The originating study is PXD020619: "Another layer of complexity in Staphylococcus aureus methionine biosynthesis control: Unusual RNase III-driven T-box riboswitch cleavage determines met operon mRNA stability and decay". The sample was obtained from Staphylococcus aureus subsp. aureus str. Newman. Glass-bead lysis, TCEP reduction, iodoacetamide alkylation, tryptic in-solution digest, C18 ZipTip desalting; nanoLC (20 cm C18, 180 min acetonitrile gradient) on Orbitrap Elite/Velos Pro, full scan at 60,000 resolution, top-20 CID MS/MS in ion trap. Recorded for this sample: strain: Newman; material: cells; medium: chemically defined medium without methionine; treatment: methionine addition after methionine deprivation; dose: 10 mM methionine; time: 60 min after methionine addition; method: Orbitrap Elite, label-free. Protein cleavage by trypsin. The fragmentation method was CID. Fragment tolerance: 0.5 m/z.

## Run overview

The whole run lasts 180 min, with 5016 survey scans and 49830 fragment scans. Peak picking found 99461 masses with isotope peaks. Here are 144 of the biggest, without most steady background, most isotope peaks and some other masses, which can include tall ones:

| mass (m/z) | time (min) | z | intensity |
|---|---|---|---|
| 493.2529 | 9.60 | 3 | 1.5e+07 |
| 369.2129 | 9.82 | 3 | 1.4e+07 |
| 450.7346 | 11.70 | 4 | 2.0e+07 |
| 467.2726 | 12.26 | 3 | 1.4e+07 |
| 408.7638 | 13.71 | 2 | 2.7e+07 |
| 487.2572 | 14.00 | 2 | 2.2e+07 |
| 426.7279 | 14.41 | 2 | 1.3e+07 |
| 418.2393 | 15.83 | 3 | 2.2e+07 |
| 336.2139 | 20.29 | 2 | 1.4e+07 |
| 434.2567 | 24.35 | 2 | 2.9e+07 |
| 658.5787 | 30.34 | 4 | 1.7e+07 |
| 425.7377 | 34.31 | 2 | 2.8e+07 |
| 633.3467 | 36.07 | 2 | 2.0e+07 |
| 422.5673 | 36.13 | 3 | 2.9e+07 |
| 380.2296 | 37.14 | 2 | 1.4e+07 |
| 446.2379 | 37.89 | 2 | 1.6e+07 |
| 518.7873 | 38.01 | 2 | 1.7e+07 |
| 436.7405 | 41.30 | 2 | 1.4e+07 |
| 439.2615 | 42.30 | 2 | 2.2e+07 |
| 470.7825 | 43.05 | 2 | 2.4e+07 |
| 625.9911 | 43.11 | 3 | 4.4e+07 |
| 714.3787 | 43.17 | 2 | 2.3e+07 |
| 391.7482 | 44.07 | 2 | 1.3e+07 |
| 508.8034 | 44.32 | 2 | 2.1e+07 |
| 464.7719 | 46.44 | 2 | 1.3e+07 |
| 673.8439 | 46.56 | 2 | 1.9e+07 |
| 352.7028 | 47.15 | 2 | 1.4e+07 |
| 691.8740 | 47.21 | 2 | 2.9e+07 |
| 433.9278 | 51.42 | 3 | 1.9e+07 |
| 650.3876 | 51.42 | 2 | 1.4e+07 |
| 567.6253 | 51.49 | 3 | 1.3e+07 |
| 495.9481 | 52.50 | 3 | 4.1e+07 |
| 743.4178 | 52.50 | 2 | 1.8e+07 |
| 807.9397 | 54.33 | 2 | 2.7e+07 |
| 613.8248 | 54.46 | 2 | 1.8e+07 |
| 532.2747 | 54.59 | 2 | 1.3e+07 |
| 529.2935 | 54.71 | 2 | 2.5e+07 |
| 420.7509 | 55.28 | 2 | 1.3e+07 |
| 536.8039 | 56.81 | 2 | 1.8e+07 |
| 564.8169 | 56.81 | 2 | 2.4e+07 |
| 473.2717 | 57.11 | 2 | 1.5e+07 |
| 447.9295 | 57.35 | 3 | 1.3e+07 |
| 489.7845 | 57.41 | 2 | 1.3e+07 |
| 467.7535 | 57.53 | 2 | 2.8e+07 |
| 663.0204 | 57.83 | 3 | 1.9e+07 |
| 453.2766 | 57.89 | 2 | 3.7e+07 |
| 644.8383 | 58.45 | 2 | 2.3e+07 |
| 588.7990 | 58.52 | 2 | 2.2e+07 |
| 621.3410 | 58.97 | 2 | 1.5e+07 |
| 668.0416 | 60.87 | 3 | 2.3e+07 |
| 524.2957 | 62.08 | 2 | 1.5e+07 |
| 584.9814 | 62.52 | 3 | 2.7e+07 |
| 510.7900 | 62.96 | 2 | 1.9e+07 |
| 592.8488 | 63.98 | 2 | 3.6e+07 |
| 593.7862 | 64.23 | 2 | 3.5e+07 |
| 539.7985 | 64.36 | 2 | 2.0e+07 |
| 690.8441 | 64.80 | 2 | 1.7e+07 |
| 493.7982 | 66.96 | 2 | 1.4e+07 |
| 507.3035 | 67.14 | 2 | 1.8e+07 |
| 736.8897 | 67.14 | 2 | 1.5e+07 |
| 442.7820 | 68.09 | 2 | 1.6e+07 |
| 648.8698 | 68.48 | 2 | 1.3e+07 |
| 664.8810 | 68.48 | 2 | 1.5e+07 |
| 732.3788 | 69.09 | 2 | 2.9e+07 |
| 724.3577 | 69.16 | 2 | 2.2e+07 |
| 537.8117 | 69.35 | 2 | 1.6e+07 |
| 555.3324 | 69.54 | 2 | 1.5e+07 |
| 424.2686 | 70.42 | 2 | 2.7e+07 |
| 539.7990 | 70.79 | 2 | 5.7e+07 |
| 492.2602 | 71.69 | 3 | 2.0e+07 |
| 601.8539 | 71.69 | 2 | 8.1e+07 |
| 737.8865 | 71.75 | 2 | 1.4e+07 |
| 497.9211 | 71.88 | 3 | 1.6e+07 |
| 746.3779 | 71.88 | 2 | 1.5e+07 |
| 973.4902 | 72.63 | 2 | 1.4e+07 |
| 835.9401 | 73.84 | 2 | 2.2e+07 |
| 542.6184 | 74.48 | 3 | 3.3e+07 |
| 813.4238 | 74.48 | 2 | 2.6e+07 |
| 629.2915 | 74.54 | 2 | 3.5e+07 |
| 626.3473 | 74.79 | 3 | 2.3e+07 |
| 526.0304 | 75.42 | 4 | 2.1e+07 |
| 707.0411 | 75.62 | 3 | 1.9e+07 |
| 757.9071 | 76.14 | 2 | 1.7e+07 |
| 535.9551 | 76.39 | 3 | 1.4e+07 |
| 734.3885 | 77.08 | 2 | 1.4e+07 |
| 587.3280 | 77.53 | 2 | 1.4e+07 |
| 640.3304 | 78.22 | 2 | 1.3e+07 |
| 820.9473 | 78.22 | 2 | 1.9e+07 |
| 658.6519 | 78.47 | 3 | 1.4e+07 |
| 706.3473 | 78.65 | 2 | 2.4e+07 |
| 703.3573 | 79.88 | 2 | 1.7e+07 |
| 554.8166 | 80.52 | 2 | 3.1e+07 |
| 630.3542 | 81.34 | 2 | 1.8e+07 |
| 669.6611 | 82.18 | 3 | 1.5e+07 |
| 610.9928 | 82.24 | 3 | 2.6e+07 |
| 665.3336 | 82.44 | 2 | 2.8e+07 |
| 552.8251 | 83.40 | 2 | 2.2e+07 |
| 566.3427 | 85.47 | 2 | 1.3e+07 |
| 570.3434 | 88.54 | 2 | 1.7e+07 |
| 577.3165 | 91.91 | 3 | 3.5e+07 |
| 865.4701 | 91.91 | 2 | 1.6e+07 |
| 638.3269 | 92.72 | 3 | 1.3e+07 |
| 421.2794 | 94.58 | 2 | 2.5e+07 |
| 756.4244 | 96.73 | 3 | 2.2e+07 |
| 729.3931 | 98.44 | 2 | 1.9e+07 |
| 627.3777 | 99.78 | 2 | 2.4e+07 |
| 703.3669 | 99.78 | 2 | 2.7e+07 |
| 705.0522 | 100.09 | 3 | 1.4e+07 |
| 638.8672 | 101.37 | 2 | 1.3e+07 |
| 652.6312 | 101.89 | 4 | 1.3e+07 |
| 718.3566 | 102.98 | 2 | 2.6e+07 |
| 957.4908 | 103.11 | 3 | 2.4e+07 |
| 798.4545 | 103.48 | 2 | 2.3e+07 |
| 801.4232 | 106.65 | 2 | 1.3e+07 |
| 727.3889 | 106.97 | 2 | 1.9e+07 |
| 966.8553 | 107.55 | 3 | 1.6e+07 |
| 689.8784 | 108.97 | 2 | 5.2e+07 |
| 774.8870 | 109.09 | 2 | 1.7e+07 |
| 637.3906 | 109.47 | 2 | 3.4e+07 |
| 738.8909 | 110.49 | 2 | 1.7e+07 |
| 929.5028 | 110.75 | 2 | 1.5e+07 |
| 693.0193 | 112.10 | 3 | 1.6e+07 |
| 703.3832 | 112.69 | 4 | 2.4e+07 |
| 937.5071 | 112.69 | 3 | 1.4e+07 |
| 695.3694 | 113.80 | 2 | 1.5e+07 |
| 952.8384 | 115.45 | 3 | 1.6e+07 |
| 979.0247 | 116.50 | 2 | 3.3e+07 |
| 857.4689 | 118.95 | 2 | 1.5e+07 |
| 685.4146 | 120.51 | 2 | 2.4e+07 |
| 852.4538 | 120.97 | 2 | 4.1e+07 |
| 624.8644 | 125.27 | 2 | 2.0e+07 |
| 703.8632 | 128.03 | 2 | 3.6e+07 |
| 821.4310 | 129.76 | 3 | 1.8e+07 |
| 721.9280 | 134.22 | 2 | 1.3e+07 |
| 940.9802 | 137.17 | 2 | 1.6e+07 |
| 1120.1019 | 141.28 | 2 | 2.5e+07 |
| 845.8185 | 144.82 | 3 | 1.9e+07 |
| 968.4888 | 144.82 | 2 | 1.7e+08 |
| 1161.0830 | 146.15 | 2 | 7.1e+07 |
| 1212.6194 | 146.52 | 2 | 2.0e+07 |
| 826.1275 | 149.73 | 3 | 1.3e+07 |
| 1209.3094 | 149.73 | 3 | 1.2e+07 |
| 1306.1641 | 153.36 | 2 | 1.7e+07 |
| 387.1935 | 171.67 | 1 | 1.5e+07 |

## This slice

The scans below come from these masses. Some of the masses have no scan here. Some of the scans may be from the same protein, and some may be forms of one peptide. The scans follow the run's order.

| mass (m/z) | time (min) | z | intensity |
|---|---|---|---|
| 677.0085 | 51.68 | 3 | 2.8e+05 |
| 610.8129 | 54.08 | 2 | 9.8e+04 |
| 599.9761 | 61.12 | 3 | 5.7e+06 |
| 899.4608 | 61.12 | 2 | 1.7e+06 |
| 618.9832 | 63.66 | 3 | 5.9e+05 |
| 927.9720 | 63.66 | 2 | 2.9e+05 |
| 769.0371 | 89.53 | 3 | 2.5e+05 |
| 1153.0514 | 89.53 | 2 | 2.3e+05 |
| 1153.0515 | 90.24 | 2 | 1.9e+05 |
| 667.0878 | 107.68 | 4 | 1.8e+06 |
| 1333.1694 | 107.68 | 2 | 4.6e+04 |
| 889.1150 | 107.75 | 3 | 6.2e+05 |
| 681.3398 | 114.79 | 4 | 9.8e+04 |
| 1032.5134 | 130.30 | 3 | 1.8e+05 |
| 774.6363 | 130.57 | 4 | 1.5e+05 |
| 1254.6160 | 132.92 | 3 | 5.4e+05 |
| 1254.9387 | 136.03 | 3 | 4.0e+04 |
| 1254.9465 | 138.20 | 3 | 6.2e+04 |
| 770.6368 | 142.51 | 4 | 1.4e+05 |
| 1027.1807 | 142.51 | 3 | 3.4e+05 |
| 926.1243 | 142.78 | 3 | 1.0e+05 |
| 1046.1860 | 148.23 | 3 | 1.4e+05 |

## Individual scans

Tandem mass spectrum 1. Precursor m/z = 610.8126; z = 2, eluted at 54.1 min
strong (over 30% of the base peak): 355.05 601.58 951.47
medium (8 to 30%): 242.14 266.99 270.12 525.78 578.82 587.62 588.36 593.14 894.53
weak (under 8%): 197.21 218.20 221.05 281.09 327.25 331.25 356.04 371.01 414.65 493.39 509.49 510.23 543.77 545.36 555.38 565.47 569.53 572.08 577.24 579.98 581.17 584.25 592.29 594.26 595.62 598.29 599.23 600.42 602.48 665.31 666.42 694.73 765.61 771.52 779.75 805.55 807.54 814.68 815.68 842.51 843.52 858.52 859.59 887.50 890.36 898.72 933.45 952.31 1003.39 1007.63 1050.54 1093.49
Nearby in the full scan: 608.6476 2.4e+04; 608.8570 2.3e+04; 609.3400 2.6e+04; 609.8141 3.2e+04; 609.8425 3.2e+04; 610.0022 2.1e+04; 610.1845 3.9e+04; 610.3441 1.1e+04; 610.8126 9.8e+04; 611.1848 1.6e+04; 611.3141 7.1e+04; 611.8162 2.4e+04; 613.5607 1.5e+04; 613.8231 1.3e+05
Putative peptide: (+57.02)-LVGSM(+15.99)DDVIAK - probable
From: ATP synthase subunit beta (atpD, A6QIU7)
Annotated peaks:
  218.20 y2
  242.14 a2
  270.12 b2
  327.25 b3
  331.25 y3
  525.78 y10++
  545.36 y5
  601.58 p-H2O++
  890.36 b8
  894.53 y8
  933.45 y9-H2O
  951.47 y9
  952.31 y9 13C
  1003.39 b9
  1050.54 y10

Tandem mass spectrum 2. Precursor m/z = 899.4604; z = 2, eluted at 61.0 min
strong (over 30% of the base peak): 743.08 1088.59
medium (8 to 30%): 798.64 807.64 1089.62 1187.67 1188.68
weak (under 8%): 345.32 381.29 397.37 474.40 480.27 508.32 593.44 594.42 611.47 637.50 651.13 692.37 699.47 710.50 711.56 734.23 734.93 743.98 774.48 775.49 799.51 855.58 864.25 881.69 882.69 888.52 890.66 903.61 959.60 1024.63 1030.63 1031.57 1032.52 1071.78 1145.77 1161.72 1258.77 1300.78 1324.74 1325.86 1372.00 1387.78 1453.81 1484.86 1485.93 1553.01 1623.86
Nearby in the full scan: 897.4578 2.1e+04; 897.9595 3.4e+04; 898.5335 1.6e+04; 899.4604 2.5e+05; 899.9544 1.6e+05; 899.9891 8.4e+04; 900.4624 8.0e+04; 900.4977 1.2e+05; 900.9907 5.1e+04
Putative peptide: ALEPSIVGQEHYEVAR - secure
From: ATP synthase subunit beta (atpD, A6QIU7)
Annotated peaks:
  345.32 y3
  474.40 y4
  593.44 b6-H2O
  611.47 b6
  637.50 y5
  651.13 y11++
  692.37 b7-H2O
  710.50 b7
  711.56 b7 13C
  743.08 y13++
  774.48 y6
  775.49 y6 13C
  798.64 y14-H2O++
  807.64 y14++
  890.66 p-H2O++
  1024.63 b10
  1088.59 y9
  1089.62 y9 13C
  1161.72 b11
  1187.67 y10
  1188.68 y10 13C
  1300.78 y11
  1324.74 b12
  1325.86 b12 13C
  1453.81 b13
  1484.86 y13
  1485.93 y13 13C
  1623.86 b15

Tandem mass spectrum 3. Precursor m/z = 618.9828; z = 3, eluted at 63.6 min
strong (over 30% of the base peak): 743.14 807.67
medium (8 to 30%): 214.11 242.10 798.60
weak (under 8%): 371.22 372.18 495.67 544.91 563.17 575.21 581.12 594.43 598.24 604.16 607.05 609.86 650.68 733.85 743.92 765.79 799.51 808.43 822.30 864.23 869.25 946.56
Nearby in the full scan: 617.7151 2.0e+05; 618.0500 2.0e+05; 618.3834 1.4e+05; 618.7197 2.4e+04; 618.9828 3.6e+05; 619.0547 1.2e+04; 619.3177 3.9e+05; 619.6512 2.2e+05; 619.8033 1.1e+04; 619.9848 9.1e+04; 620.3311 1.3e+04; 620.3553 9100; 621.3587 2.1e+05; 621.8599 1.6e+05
Putative peptide: (+57.02)-ALEPSIVGQEHYEVAR - outside chance
From: ATP synthase subunit beta (atpD, A6QIU7), if the peptide is right
Annotated peaks:
  214.11 a2
  242.10 b2
  371.22 b3
  372.18 b3 13C
  495.67 y13+++
  544.91 y9++
  594.43 y10++
  743.14 y13++
  798.60 y14-H2O++
  807.67 y14++
  864.23 y15++

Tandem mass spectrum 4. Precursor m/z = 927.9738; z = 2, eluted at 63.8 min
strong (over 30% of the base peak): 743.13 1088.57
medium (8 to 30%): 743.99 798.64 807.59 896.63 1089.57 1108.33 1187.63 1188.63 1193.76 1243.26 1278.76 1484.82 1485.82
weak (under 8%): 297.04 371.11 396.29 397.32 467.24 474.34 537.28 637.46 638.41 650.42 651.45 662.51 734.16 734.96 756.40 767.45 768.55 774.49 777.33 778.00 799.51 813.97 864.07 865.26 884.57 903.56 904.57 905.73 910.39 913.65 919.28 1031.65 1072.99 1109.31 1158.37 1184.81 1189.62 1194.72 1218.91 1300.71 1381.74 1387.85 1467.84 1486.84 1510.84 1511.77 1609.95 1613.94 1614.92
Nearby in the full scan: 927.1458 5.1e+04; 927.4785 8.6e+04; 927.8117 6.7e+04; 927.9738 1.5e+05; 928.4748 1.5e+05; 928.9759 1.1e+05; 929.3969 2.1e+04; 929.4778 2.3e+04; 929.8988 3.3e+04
Against scan 2, the neutral mass is about 57.03 Da heavier. Shared peaks include scan 2's y5, y6, y9, y10, y11, y13, y13++ and y14++. Shifted by that mass: scan 2's b7 to 767.45, b12 to 1381.74, b13 to 1510.84.
Putative peptide: (+57.02)-ALEPSIVGQEHYEVAR - probable
From: ATP synthase subunit beta (atpD, A6QIU7)
Annotated peaks:
  474.34 y4
  537.28 b5-H2O
  637.46 y5
  638.41 y5 13C
  650.42 b6-H2O
  651.45 b6-H2O 13C
  743.13 y13++
  756.40 y6-H2O
  767.45 b7
  774.49 y6
  798.64 y14-H2O++
  807.59 y14++
  864.07 y15++
  903.56 y7
  904.57 y7 13C
  1031.65 y8
  1088.57 y9
  1089.57 y9 13C
  1187.63 y10
  1188.63 y10 13C
  1300.71 y11
  1381.74 b12
  1387.85 y12
  1467.84 y13-NH3
  1484.82 y13
  1485.82 y13 13C
  1510.84 b13
  1511.77 b13 13C
  1609.95 b14
  1613.94 y14
  1614.92 y14 13C

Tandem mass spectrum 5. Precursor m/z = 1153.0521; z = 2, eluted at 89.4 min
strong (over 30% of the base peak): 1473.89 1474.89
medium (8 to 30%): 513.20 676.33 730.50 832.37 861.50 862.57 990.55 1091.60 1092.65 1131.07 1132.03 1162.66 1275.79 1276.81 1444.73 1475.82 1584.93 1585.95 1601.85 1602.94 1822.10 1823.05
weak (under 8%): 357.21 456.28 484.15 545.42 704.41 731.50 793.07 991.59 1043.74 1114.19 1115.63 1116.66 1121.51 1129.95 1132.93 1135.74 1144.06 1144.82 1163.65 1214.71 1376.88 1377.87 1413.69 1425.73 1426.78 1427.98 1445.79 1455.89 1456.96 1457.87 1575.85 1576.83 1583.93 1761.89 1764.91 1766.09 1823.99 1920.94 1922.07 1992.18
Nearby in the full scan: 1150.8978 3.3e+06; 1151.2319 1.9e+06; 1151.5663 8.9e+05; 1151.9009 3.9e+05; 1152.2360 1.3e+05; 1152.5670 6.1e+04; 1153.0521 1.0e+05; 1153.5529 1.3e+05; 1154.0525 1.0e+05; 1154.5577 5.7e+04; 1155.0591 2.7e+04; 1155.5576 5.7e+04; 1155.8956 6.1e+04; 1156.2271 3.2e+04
Putative peptide: M(+15.99)PS(-18.01)AVGYQPTLATEMGQLQER - favoured / MP(+15.99)S(-18.01)AVGYQPTLATEMGQLQER - outside chance
From: ATP synthase subunit beta (atpD, A6QIU7)
Annotated peaks, assuming the first:
  357.21 a4
  456.28 a5
  513.20 a6
  545.42 y4
  676.33 a7
  704.41 b7
  730.50 y6
  731.50 y6 13C
  832.37 b8
  861.50 y7
  862.57 y7 13C
  990.55 y8
  991.59 y8 13C
  1091.60 y9
  1092.65 y9 13C
  1115.63 a11
  1144.06 p-H2O++
  1162.66 y10
  1163.65 y10 13C
  1214.71 b12
  1275.79 y11
  1276.81 y11 13C
  1376.88 y12
  1377.87 y12 13C
  1444.73 b14
  1445.79 b14 13C
  1455.89 y13-H2O
  1473.89 y13
  1474.89 y13 13C
  1575.85 b15
  1576.83 b15 13C
  1583.93 y14-H2O
  1584.93 y14-NH3
  1585.95 y14-NH3 13C
  1601.85 y14
  1602.94 y14 13C
  1764.91 y15
  1766.09 y15 13C
  1822.10 y16
  1823.05 y16 13C
  1920.94 y17
  1922.07 y17 13C
  1992.18 y18

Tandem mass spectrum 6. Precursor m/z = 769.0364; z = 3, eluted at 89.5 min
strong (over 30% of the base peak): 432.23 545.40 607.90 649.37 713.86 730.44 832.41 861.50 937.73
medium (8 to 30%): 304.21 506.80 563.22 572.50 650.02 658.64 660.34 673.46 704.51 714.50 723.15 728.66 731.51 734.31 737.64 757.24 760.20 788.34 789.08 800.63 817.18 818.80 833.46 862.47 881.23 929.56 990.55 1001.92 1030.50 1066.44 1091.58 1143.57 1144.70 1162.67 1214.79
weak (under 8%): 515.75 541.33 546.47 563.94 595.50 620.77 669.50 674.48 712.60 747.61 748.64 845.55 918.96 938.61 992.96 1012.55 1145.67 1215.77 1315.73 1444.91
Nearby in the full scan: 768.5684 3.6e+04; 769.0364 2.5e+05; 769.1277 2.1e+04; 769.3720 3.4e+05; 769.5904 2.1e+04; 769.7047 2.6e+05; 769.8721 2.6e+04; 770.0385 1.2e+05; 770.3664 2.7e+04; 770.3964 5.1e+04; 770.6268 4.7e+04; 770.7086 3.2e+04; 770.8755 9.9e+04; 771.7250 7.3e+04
Putative peptide: M(+15.99)PS(-18.01)AVGYQPTLATEMGQLQER - favoured / M(+15.99)PSAVGYQPT(-18.01)LATEMGQLQER - outside chance
From: ATP synthase subunit beta (atpD, A6QIU7), if the peptide is right
Annotated peaks, assuming the first:
  304.21 y2
  432.23 y3
  506.80 b10-H2O++
  515.75 b10++
  541.33 b6
  545.40 y4
  572.50 b11++
  607.90 b12++
  649.37 b13-H2O++
  658.64 b13++
  673.46 y5
  674.48 y5 13C
  704.51 b7
  713.86 b14-H2O++
  723.15 b14++
  728.66 y13-H2O++
  730.44 y6
  731.51 y6 13C
  737.64 y13++
  788.34 b15++
  817.18 b16++
  832.41 b8
  833.46 b8 13C
  861.50 y7
  862.47 y7 13C
  881.23 b17++
  929.56 b9
  937.73 b18++
  990.55 y8
  1001.92 b19++
  1012.55 b10-H2O
  1030.50 b10
  1066.44 b20++
  1091.58 y9
  1143.57 b11
  1144.70 b11 13C
  1162.67 y10
  1214.79 b12
  1215.77 b12 13C
  1315.73 b13
  1444.91 b14

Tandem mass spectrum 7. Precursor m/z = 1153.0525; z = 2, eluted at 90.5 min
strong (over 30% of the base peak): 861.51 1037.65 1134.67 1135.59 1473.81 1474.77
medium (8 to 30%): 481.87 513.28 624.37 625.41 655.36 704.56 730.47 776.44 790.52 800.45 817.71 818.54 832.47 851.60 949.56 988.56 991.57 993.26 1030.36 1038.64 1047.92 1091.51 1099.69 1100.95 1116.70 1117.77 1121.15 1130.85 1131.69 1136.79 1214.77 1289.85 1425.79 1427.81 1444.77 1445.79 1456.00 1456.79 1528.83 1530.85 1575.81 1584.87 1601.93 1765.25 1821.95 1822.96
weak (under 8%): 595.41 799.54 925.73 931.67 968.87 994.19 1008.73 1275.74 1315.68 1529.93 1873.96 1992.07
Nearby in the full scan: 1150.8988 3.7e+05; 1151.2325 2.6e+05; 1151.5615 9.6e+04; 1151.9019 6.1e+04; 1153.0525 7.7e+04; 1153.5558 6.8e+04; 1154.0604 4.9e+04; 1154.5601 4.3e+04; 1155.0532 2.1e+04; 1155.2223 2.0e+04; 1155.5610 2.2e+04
Putative peptide: M(+15.99)PS(-18.01)AVGYQPTLATEMGQLQER - favoured
From: ATP synthase subunit beta (atpD, A6QIU7), if the peptide is right
Annotated peaks:
  513.28 a6
  655.36 y5-H2O
  730.47 y6
  832.47 b8
  861.51 y7
  1091.51 y9
  1214.77 b12
  1275.74 y11
  1315.68 b13
  1427.81 b14-NH3
  1444.77 b14
  1445.79 b14 13C
  1473.81 y13
  1474.77 y13 13C
  1575.81 b15
  1584.87 y14-NH3
  1601.93 y14
  1821.95 y16
  1822.96 y16 13C
  1873.96 b18
  1992.07 y18

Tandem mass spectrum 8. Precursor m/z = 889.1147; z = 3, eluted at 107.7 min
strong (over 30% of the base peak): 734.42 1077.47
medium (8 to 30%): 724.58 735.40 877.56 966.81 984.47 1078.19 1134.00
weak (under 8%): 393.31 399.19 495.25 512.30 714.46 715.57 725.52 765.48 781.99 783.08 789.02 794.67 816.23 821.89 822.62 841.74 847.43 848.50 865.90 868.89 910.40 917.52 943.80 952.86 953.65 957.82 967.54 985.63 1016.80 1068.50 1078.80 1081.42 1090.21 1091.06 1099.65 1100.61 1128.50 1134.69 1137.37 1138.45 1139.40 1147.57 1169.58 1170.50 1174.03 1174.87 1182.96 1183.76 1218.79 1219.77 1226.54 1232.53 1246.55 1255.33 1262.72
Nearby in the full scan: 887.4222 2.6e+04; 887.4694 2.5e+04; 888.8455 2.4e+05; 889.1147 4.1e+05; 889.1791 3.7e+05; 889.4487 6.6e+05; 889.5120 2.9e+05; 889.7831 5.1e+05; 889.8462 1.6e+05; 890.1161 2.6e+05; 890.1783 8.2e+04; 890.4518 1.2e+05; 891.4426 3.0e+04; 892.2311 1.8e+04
Putative peptide: TTVANFKDILDGKYDHIPEDAFR - secure
From: ATP synthase subunit beta (atpD, A6QIU7)
Annotated peaks:
  393.31 y3
  724.58 y12++
  734.42 y6
  735.40 y6 13C
  781.99 y13++
  841.74 b15++
  847.43 y7
  848.50 y7 13C
  877.56 b8
  966.81 b17++
  967.54 y8-NH3
  984.47 y8
  985.63 y8 13C
  1016.80 y17++
  1090.21 y18++
  1099.65 y9
  1100.61 y9 13C
  1218.79 b11
  1219.77 b11 13C
  1262.72 y10

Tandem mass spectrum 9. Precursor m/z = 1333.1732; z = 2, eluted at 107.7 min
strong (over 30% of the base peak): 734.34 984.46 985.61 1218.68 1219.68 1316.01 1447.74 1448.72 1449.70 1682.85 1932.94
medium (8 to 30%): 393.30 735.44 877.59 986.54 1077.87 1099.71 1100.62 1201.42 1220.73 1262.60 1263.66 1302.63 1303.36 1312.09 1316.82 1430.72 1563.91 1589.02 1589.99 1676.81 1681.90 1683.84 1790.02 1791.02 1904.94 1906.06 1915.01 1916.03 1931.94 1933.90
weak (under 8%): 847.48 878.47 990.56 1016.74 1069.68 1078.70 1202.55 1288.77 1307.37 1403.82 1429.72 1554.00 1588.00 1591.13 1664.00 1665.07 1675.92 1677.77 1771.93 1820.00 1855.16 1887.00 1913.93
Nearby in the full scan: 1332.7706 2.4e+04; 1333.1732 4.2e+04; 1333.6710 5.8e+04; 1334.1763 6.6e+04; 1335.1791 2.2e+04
Same neutral mass as scan 8, in a different charge state and at about the same time. The peaks in common include that scan's b11, y3, y6, y7, y8, y9, y10 and y17++.
Putative peptide: TTVANFKDILDGKYDHIPEDAFR - probable
From: ATP synthase subunit beta (atpD, A6QIU7)
Annotated peaks:
  393.30 y3
  734.34 y6
  735.44 y6 13C
  847.48 y7
  877.59 b8
  878.47 b8 13C
  984.46 y8
  990.56 b9
  1016.74 y17++
  1099.71 y9
  1218.68 b11
  1219.68 b11 13C
  1262.60 y10
  1403.82 b13
  1429.72 y12-H2O
  1430.72 y12-NH3
  1447.74 y12
  1675.92 y14
  1681.90 b15
  1771.93 y15-NH3
  1887.00 y16-NH3
  1913.93 b17-H2O
  1915.01 b17-NH3
  1916.03 b17-NH3 13C
  1931.94 b17

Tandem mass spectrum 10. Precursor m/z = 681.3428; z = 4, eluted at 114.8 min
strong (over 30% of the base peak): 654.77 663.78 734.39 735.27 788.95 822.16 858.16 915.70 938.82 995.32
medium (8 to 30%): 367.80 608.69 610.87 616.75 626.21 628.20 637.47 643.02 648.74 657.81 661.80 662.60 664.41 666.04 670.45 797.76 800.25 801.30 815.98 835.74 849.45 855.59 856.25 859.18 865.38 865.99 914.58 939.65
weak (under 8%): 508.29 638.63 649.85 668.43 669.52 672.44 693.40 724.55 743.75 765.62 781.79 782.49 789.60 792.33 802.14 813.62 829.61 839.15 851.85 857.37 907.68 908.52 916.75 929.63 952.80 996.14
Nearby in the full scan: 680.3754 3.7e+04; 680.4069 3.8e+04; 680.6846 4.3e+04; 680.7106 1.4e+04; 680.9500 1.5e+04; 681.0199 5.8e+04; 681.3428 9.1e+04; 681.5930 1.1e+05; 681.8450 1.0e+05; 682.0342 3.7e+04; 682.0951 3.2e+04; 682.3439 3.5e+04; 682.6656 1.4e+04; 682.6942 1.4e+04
Putative peptide: (+57.02)-TTVANFKDILDGKYDHIPEDAFR - uncertain / TTVANFK(+57.02)DILDGKYDHIPEDAFR - outside chance
From: ATP synthase subunit beta (atpD, A6QIU7), if the peptide is right
Annotated peaks, assuming the first:
  367.80 y6++
  508.29 y4
  626.21 b16+++
  637.47 y5
  663.78 b17+++
  724.55 y12++
  734.39 y6
  735.27 y6 13C
  781.79 y13++
  788.95 y20+++
  822.16 y21+++
  855.59 y22+++
  938.82 b16++
  995.32 b17++

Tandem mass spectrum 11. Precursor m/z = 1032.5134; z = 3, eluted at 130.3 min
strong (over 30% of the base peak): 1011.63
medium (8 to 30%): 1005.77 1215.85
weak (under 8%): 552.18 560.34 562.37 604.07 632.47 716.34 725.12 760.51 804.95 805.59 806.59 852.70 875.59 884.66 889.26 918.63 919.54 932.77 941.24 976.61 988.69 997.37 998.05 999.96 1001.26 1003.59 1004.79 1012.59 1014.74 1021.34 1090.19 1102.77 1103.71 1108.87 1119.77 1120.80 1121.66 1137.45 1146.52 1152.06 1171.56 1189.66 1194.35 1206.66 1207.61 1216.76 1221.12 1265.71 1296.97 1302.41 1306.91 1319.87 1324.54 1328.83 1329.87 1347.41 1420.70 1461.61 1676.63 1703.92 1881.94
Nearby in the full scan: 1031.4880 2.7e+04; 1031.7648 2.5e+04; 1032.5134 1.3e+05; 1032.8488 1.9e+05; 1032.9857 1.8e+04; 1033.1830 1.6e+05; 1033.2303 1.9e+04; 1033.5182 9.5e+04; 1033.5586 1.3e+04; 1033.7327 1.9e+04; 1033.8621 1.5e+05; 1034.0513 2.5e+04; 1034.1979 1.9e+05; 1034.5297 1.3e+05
Putative peptide: YRELQDIIAILGM(+15.99)DELSDEDKQTVER - secure
From: ATP synthase subunit beta (atpD, A6QIU7)
Annotated peaks:
  562.37 b4
  604.07 y10++
  632.47 y5
  725.12 y12++
  760.51 y6
  805.59 b6
  806.59 b6 13C
  875.59 y7
  884.66 y15++
  889.26 b15++
  918.63 b7
  919.54 b7 13C
  941.24 y16++
  1004.79 y8
  1102.77 b9
  1103.71 b9 13C
  1119.77 y9
  1120.80 y9 13C
  1206.66 y10
  1207.61 y10 13C
  1215.85 b10
  1216.76 b10 13C
  1296.97 b22++
  1319.87 y11
  1324.54 y23++
  1328.83 b11
  1347.41 b23++

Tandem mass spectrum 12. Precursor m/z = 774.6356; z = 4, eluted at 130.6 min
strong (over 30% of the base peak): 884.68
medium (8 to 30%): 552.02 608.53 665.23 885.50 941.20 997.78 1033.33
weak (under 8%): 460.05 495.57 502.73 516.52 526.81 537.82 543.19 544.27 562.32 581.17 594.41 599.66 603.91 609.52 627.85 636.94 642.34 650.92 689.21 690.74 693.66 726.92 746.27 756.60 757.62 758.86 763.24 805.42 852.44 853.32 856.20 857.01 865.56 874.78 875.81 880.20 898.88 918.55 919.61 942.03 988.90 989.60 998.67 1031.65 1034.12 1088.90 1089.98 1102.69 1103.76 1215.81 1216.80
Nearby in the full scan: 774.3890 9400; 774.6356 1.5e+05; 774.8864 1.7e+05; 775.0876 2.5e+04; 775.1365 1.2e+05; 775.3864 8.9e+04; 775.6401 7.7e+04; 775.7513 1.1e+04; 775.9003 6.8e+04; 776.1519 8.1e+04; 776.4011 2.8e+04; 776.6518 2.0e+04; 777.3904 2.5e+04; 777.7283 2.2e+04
Same neutral mass as scan 11, at another charge and at about the same time. Recurring here: that scan's b7, b9, b10, y15++ and y16++.
Putative peptide: YRELQDIIAILGM(+15.99)DELSDEDKQTVER - secure
From: ATP synthase subunit beta (atpD, A6QIU7)
Annotated peaks:
  552.02 b9++
  608.53 b10++
  627.85 y16+++
  665.23 b11++
  856.20 y14++
  884.68 y15++
  918.55 b7
  919.61 b7 13C
  941.20 y16++
  997.78 y17++
  1031.65 b8
  1033.33 y18++
  1102.69 b9
  1103.76 b9 13C
  1215.81 b10
  1216.80 b10 13C

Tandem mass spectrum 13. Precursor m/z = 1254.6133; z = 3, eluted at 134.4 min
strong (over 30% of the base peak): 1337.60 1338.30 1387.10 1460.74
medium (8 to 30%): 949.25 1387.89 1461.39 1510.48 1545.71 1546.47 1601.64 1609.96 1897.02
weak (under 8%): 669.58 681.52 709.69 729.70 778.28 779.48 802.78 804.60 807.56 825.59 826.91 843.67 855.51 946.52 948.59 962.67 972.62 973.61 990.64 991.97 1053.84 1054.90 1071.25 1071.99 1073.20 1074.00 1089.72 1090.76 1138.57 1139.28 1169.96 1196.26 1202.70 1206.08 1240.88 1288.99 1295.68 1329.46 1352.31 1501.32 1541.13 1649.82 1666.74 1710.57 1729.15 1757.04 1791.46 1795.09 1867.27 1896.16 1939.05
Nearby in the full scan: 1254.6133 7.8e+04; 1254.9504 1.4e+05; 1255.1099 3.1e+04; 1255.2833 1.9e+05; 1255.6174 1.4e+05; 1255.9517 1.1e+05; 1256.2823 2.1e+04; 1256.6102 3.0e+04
Putative peptide: GSVTSIQAVFVPADDYTDPAPATAFAHLDATTNLER - probable
From: ATP synthase subunit beta (atpD, A6QIU7)
Annotated peaks:
  804.60 y7
  825.59 b9-H2O
  948.59 y18++
  972.62 b10-H2O
  990.64 b10
  1089.72 b11
  1337.60 y25++
  1387.10 y26++
  1545.71 y29++
  1896.16 y18

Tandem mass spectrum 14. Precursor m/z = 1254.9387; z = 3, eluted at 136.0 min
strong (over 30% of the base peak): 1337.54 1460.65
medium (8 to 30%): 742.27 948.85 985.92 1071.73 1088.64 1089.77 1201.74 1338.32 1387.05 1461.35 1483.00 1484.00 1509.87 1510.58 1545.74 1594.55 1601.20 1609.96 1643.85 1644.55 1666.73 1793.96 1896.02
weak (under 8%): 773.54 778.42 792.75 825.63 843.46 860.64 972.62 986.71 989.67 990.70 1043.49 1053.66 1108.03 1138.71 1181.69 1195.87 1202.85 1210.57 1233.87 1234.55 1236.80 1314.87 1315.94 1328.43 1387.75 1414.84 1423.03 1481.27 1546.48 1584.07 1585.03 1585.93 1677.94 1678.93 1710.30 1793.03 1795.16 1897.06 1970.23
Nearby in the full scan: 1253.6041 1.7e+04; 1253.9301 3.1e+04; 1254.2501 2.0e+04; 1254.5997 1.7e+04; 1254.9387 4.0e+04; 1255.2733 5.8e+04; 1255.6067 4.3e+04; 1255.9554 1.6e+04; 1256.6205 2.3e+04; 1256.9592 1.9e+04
Putative peptide: GSVTSIQAVFVPADDYTDPAPATAFAHLDATTN(+0.98)LER - uncertain
From: ATP synthase subunit beta (atpD, A6QIU7), if the peptide is right
Annotated peaks:
  843.46 b9
  948.85 y18++
  972.62 b10-H2O
  1071.73 b11-H2O
  1089.77 b11
  1138.71 y21++
  1337.54 y25++
  1387.05 y26++
  1460.65 y27++
  1510.58 y28++
  1545.74 y29++
  1601.20 y30-H2O++ or y30-NH3++
  1609.96 y30++
  1666.73 y31++

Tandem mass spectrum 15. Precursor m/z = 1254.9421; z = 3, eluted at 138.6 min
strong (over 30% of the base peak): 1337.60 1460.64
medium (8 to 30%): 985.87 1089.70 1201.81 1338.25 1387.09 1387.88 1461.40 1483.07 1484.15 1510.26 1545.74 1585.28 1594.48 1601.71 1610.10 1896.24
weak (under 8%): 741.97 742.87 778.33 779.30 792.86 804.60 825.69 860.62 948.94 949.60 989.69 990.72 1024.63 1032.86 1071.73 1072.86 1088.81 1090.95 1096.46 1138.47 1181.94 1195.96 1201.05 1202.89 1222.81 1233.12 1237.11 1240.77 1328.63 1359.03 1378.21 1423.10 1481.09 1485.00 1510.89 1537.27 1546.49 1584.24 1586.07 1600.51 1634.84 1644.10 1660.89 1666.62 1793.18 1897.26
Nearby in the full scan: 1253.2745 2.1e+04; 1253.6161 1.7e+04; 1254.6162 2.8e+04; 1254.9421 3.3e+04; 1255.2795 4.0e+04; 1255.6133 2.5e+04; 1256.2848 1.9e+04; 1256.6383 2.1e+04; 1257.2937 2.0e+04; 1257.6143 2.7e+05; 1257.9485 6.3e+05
Putative peptide: unassigned

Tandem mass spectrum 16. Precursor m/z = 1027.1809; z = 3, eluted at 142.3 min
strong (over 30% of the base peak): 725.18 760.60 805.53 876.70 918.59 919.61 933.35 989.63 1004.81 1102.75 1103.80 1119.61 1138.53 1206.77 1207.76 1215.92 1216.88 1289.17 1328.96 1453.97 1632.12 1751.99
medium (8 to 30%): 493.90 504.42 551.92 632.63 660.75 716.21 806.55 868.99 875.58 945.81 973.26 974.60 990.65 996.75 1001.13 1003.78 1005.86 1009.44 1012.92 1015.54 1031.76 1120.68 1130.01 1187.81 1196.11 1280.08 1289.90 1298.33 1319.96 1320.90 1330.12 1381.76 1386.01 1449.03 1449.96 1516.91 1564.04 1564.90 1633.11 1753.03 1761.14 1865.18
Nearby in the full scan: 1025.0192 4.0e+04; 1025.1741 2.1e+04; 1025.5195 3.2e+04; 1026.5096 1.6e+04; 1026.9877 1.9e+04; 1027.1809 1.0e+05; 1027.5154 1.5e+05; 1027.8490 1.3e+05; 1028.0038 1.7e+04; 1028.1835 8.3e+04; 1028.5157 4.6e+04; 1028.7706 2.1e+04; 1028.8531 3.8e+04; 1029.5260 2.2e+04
Compared with scan 12, this peptide measures about 15.99 Da lighter. Shared peaks include scan 12's b7, b8, b9, b9++ and b10. Moved by the same mass, divided by the ion's charge: that scan's y15++ to 876.70, y16++ to 933.35, y17++ to 989.63.
Putative peptide: YRELQDIIAILGMDELSDEDKQTVER - secure
From: ATP synthase subunit beta (atpD, A6QIU7)
Annotated peaks:
  504.42 y4
  551.92 b9++
  632.63 y5
  660.75 y11++
  725.18 y12++
  760.60 y6
  805.53 b6
  806.55 b6 13C
  875.58 y7
  876.70 y15++
  918.59 b7
  933.35 y16++
  973.26 y25+++
  989.63 y17++
  1003.78 a8
  1004.81 y8
  1005.86 y8 13C
  1031.76 b8
  1102.75 b9
  1103.80 b9 13C
  1119.61 y9
  1120.68 y9 13C
  1138.53 y20++
  1206.77 y10
  1207.76 y10 13C
  1215.92 b10
  1216.88 b10 13C
  1280.08 b22-H2O++
  1319.96 y11
  1320.90 y11 13C
  1328.96 b11
  1330.12 b11 13C
  1386.01 b12
  1449.03 y12
  1449.96 y25-H2O++
  1516.91 b13
  1564.04 y13
  1564.90 y13 13C
  1632.12 b14
  1633.11 b14 13C
  1751.99 y15
  1753.03 y15 13C
  1761.14 b15
  1865.18 y16

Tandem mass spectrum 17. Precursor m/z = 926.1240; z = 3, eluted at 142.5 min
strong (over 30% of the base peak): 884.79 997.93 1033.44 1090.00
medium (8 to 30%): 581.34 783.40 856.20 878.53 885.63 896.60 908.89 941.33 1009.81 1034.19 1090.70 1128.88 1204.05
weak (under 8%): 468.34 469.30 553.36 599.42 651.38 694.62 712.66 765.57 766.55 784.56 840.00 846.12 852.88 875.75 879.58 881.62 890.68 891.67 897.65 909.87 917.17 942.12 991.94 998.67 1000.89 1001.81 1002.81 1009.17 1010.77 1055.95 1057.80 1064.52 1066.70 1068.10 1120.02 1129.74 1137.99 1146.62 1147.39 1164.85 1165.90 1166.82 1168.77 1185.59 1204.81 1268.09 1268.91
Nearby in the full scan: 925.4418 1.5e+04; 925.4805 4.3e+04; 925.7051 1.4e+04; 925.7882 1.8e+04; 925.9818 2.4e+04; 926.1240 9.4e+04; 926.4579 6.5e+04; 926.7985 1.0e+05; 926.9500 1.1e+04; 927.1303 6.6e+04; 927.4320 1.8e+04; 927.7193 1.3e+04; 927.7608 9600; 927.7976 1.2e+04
Against scan 12, this peptide measures about 319.16 Da lighter. Shared peaks include that scan's y14++, y15++, y16++, y17++ and y18++. Moved by the same mass: scan 12's b7 to 599.42 (b5 here), b9 to 783.40 (b7 here), b10 to 896.60 (b8 here).
Putative peptide: ELQDIIAILGM(+15.99)DELSDEDKQTVER - probable
From: ATP synthase subunit beta (atpD, A6QIU7)
Annotated peaks:
  581.34 b5-H2O
  599.42 b5
  783.40 b7
  784.56 b7 13C
  856.20 y14++
  884.79 y15++
  896.60 b8
  897.65 b8 13C
  941.33 y16++
  997.93 y17++
  1009.81 b9
  1010.77 b9 13C
  1033.44 y18++
  1066.70 b10
  1090.00 y19++
  1204.05 y21++

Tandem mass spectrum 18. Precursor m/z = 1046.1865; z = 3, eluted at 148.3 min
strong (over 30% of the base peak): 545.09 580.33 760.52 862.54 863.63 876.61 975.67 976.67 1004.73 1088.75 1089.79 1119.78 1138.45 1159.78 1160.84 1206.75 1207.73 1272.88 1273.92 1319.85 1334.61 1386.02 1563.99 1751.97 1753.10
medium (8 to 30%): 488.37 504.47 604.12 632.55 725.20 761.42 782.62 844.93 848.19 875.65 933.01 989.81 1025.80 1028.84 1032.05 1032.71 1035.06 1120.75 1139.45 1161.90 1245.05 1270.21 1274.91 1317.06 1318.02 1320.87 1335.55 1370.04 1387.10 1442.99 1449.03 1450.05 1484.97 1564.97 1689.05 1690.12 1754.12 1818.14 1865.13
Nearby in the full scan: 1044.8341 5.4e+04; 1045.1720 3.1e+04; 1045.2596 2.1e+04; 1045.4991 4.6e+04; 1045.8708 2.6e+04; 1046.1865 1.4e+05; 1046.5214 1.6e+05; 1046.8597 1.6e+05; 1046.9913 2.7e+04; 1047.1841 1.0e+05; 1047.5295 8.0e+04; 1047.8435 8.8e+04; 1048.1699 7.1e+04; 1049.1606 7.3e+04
Relative to scan 16, the neutral mass is about 57.02 Da heavier. The peaks in common include scan 16's y12++, y13, y15, y15++, y16, y16++, y17++ and y20++. Shifted by that mass: scan 16's b6 to 862.54, b7 to 975.67, b8 to 1088.75, b9 to 1159.78, b10 to 1272.88.
Putative peptide: (+57.02)-YRELQDIIAILGMDELSDEDKQTVER - uncertain / YRELQD(+57.02)IIAILGMDELSDEDKQTVER - outside chance / YRE(+57.02)LQDIIAILGMDELSDEDKQTVER - outside chance
From: ATP synthase subunit beta (atpD, A6QIU7), if the peptide is right
Annotated peaks, assuming the first:
  488.37 b3-H2O or b7++
  504.47 y4
  545.09 b8++
  604.12 y10++
  632.55 y5
  725.20 y12++
  760.52 y6
  761.42 y6 13C
  782.62 y13++
  844.93 b14++
  848.19 y14++
  862.54 b6
  863.63 b6 13C
  875.65 y7
  876.61 y15++
  933.01 y16++
  975.67 b7
  976.67 b7 13C
  989.81 y17++
  1004.73 y8
  1088.75 b8
  1089.79 b8 13C
  1119.78 y9
  1120.75 y9 13C
  1138.45 y20++
  1159.78 b9
  1160.84 b9 13C
  1206.75 y10
  1207.73 y10 13C
  1272.88 b10
  1273.92 b10 13C
  1319.85 y11
  1320.87 y11 13C
  1386.02 b11
  1387.10 b11 13C
  1442.99 b12
  1563.99 y13
  1564.97 y13 13C
  1689.05 b14
  1751.97 y15
  1753.10 y15 13C
  1818.14 b15
  1865.13 y16

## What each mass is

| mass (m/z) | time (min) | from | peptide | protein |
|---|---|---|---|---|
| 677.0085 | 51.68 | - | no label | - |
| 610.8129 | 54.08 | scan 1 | (+57.02)-LVGSM(+15.99)DDVIAK | atpD |
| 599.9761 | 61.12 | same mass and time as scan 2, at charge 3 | ALEPSIVGQEHYEVAR | atpD |
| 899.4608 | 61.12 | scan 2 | ALEPSIVGQEHYEVAR | atpD |
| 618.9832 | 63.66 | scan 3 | (+57.02)-ALEPSIVGQEHYEVAR (only a guess) | atpD, if the peptide is right |
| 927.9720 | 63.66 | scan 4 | (+57.02)-ALEPSIVGQEHYEVAR | atpD |
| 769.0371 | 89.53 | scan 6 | M(+15.99)PS(-18.01)AVGYQPTLATEMGQLQER (uncertain) | atpD, if the peptide is right |
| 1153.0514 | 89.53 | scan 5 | M(+15.99)PS(-18.01)AVGYQPTLATEMGQLQER (site uncertain) | atpD |
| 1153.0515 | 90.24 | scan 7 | M(+15.99)PS(-18.01)AVGYQPTLATEMGQLQER (uncertain) | atpD, if the peptide is right |
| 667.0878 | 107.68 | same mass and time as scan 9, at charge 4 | TTVANFKDILDGKYDHIPEDAFR | atpD |
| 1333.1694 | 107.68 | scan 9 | TTVANFKDILDGKYDHIPEDAFR | atpD |
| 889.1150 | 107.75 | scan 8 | TTVANFKDILDGKYDHIPEDAFR | atpD |
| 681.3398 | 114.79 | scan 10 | (+57.02)-TTVANFKDILDGKYDHIPEDAFR (only a guess) | atpD, if the peptide is right |
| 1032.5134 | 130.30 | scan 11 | YRELQDIIAILGM(+15.99)DELSDEDKQTVER | atpD |
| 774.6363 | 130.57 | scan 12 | YRELQDIIAILGM(+15.99)DELSDEDKQTVER | atpD |
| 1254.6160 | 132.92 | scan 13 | GSVTSIQAVFVPADDYTDPAPATAFAHLDATTNLER | atpD |
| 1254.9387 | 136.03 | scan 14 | GSVTSIQAVFVPADDYTDPAPATAFAHLDATTN(+0.98)LER (only a guess) | atpD, if the peptide is right |
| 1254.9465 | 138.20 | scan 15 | no label | - |
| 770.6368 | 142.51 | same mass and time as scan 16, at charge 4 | YRELQDIIAILGMDELSDEDKQTVER | atpD |
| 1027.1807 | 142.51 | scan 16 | YRELQDIIAILGMDELSDEDKQTVER | atpD |
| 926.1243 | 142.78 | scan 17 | ELQDIIAILGM(+15.99)DELSDEDKQTVER | atpD |
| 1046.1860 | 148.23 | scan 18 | (+57.02)-YRELQDIIAILGMDELSDEDKQTVER (uncertain) | atpD, if the peptide is right |

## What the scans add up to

- Scans 1, 2, 4, 5, 8, 9, 11, 12, 13, 16 and 17: 7 peptides of ATP synthase subunit beta (atpD, A6QIU7). These scans cover residues 268-288, 295-330, 350-365, 374-399 and 429-462 of its 470 residues. Scans 3, 6, 7, 10, 14 and 18 may belong here too.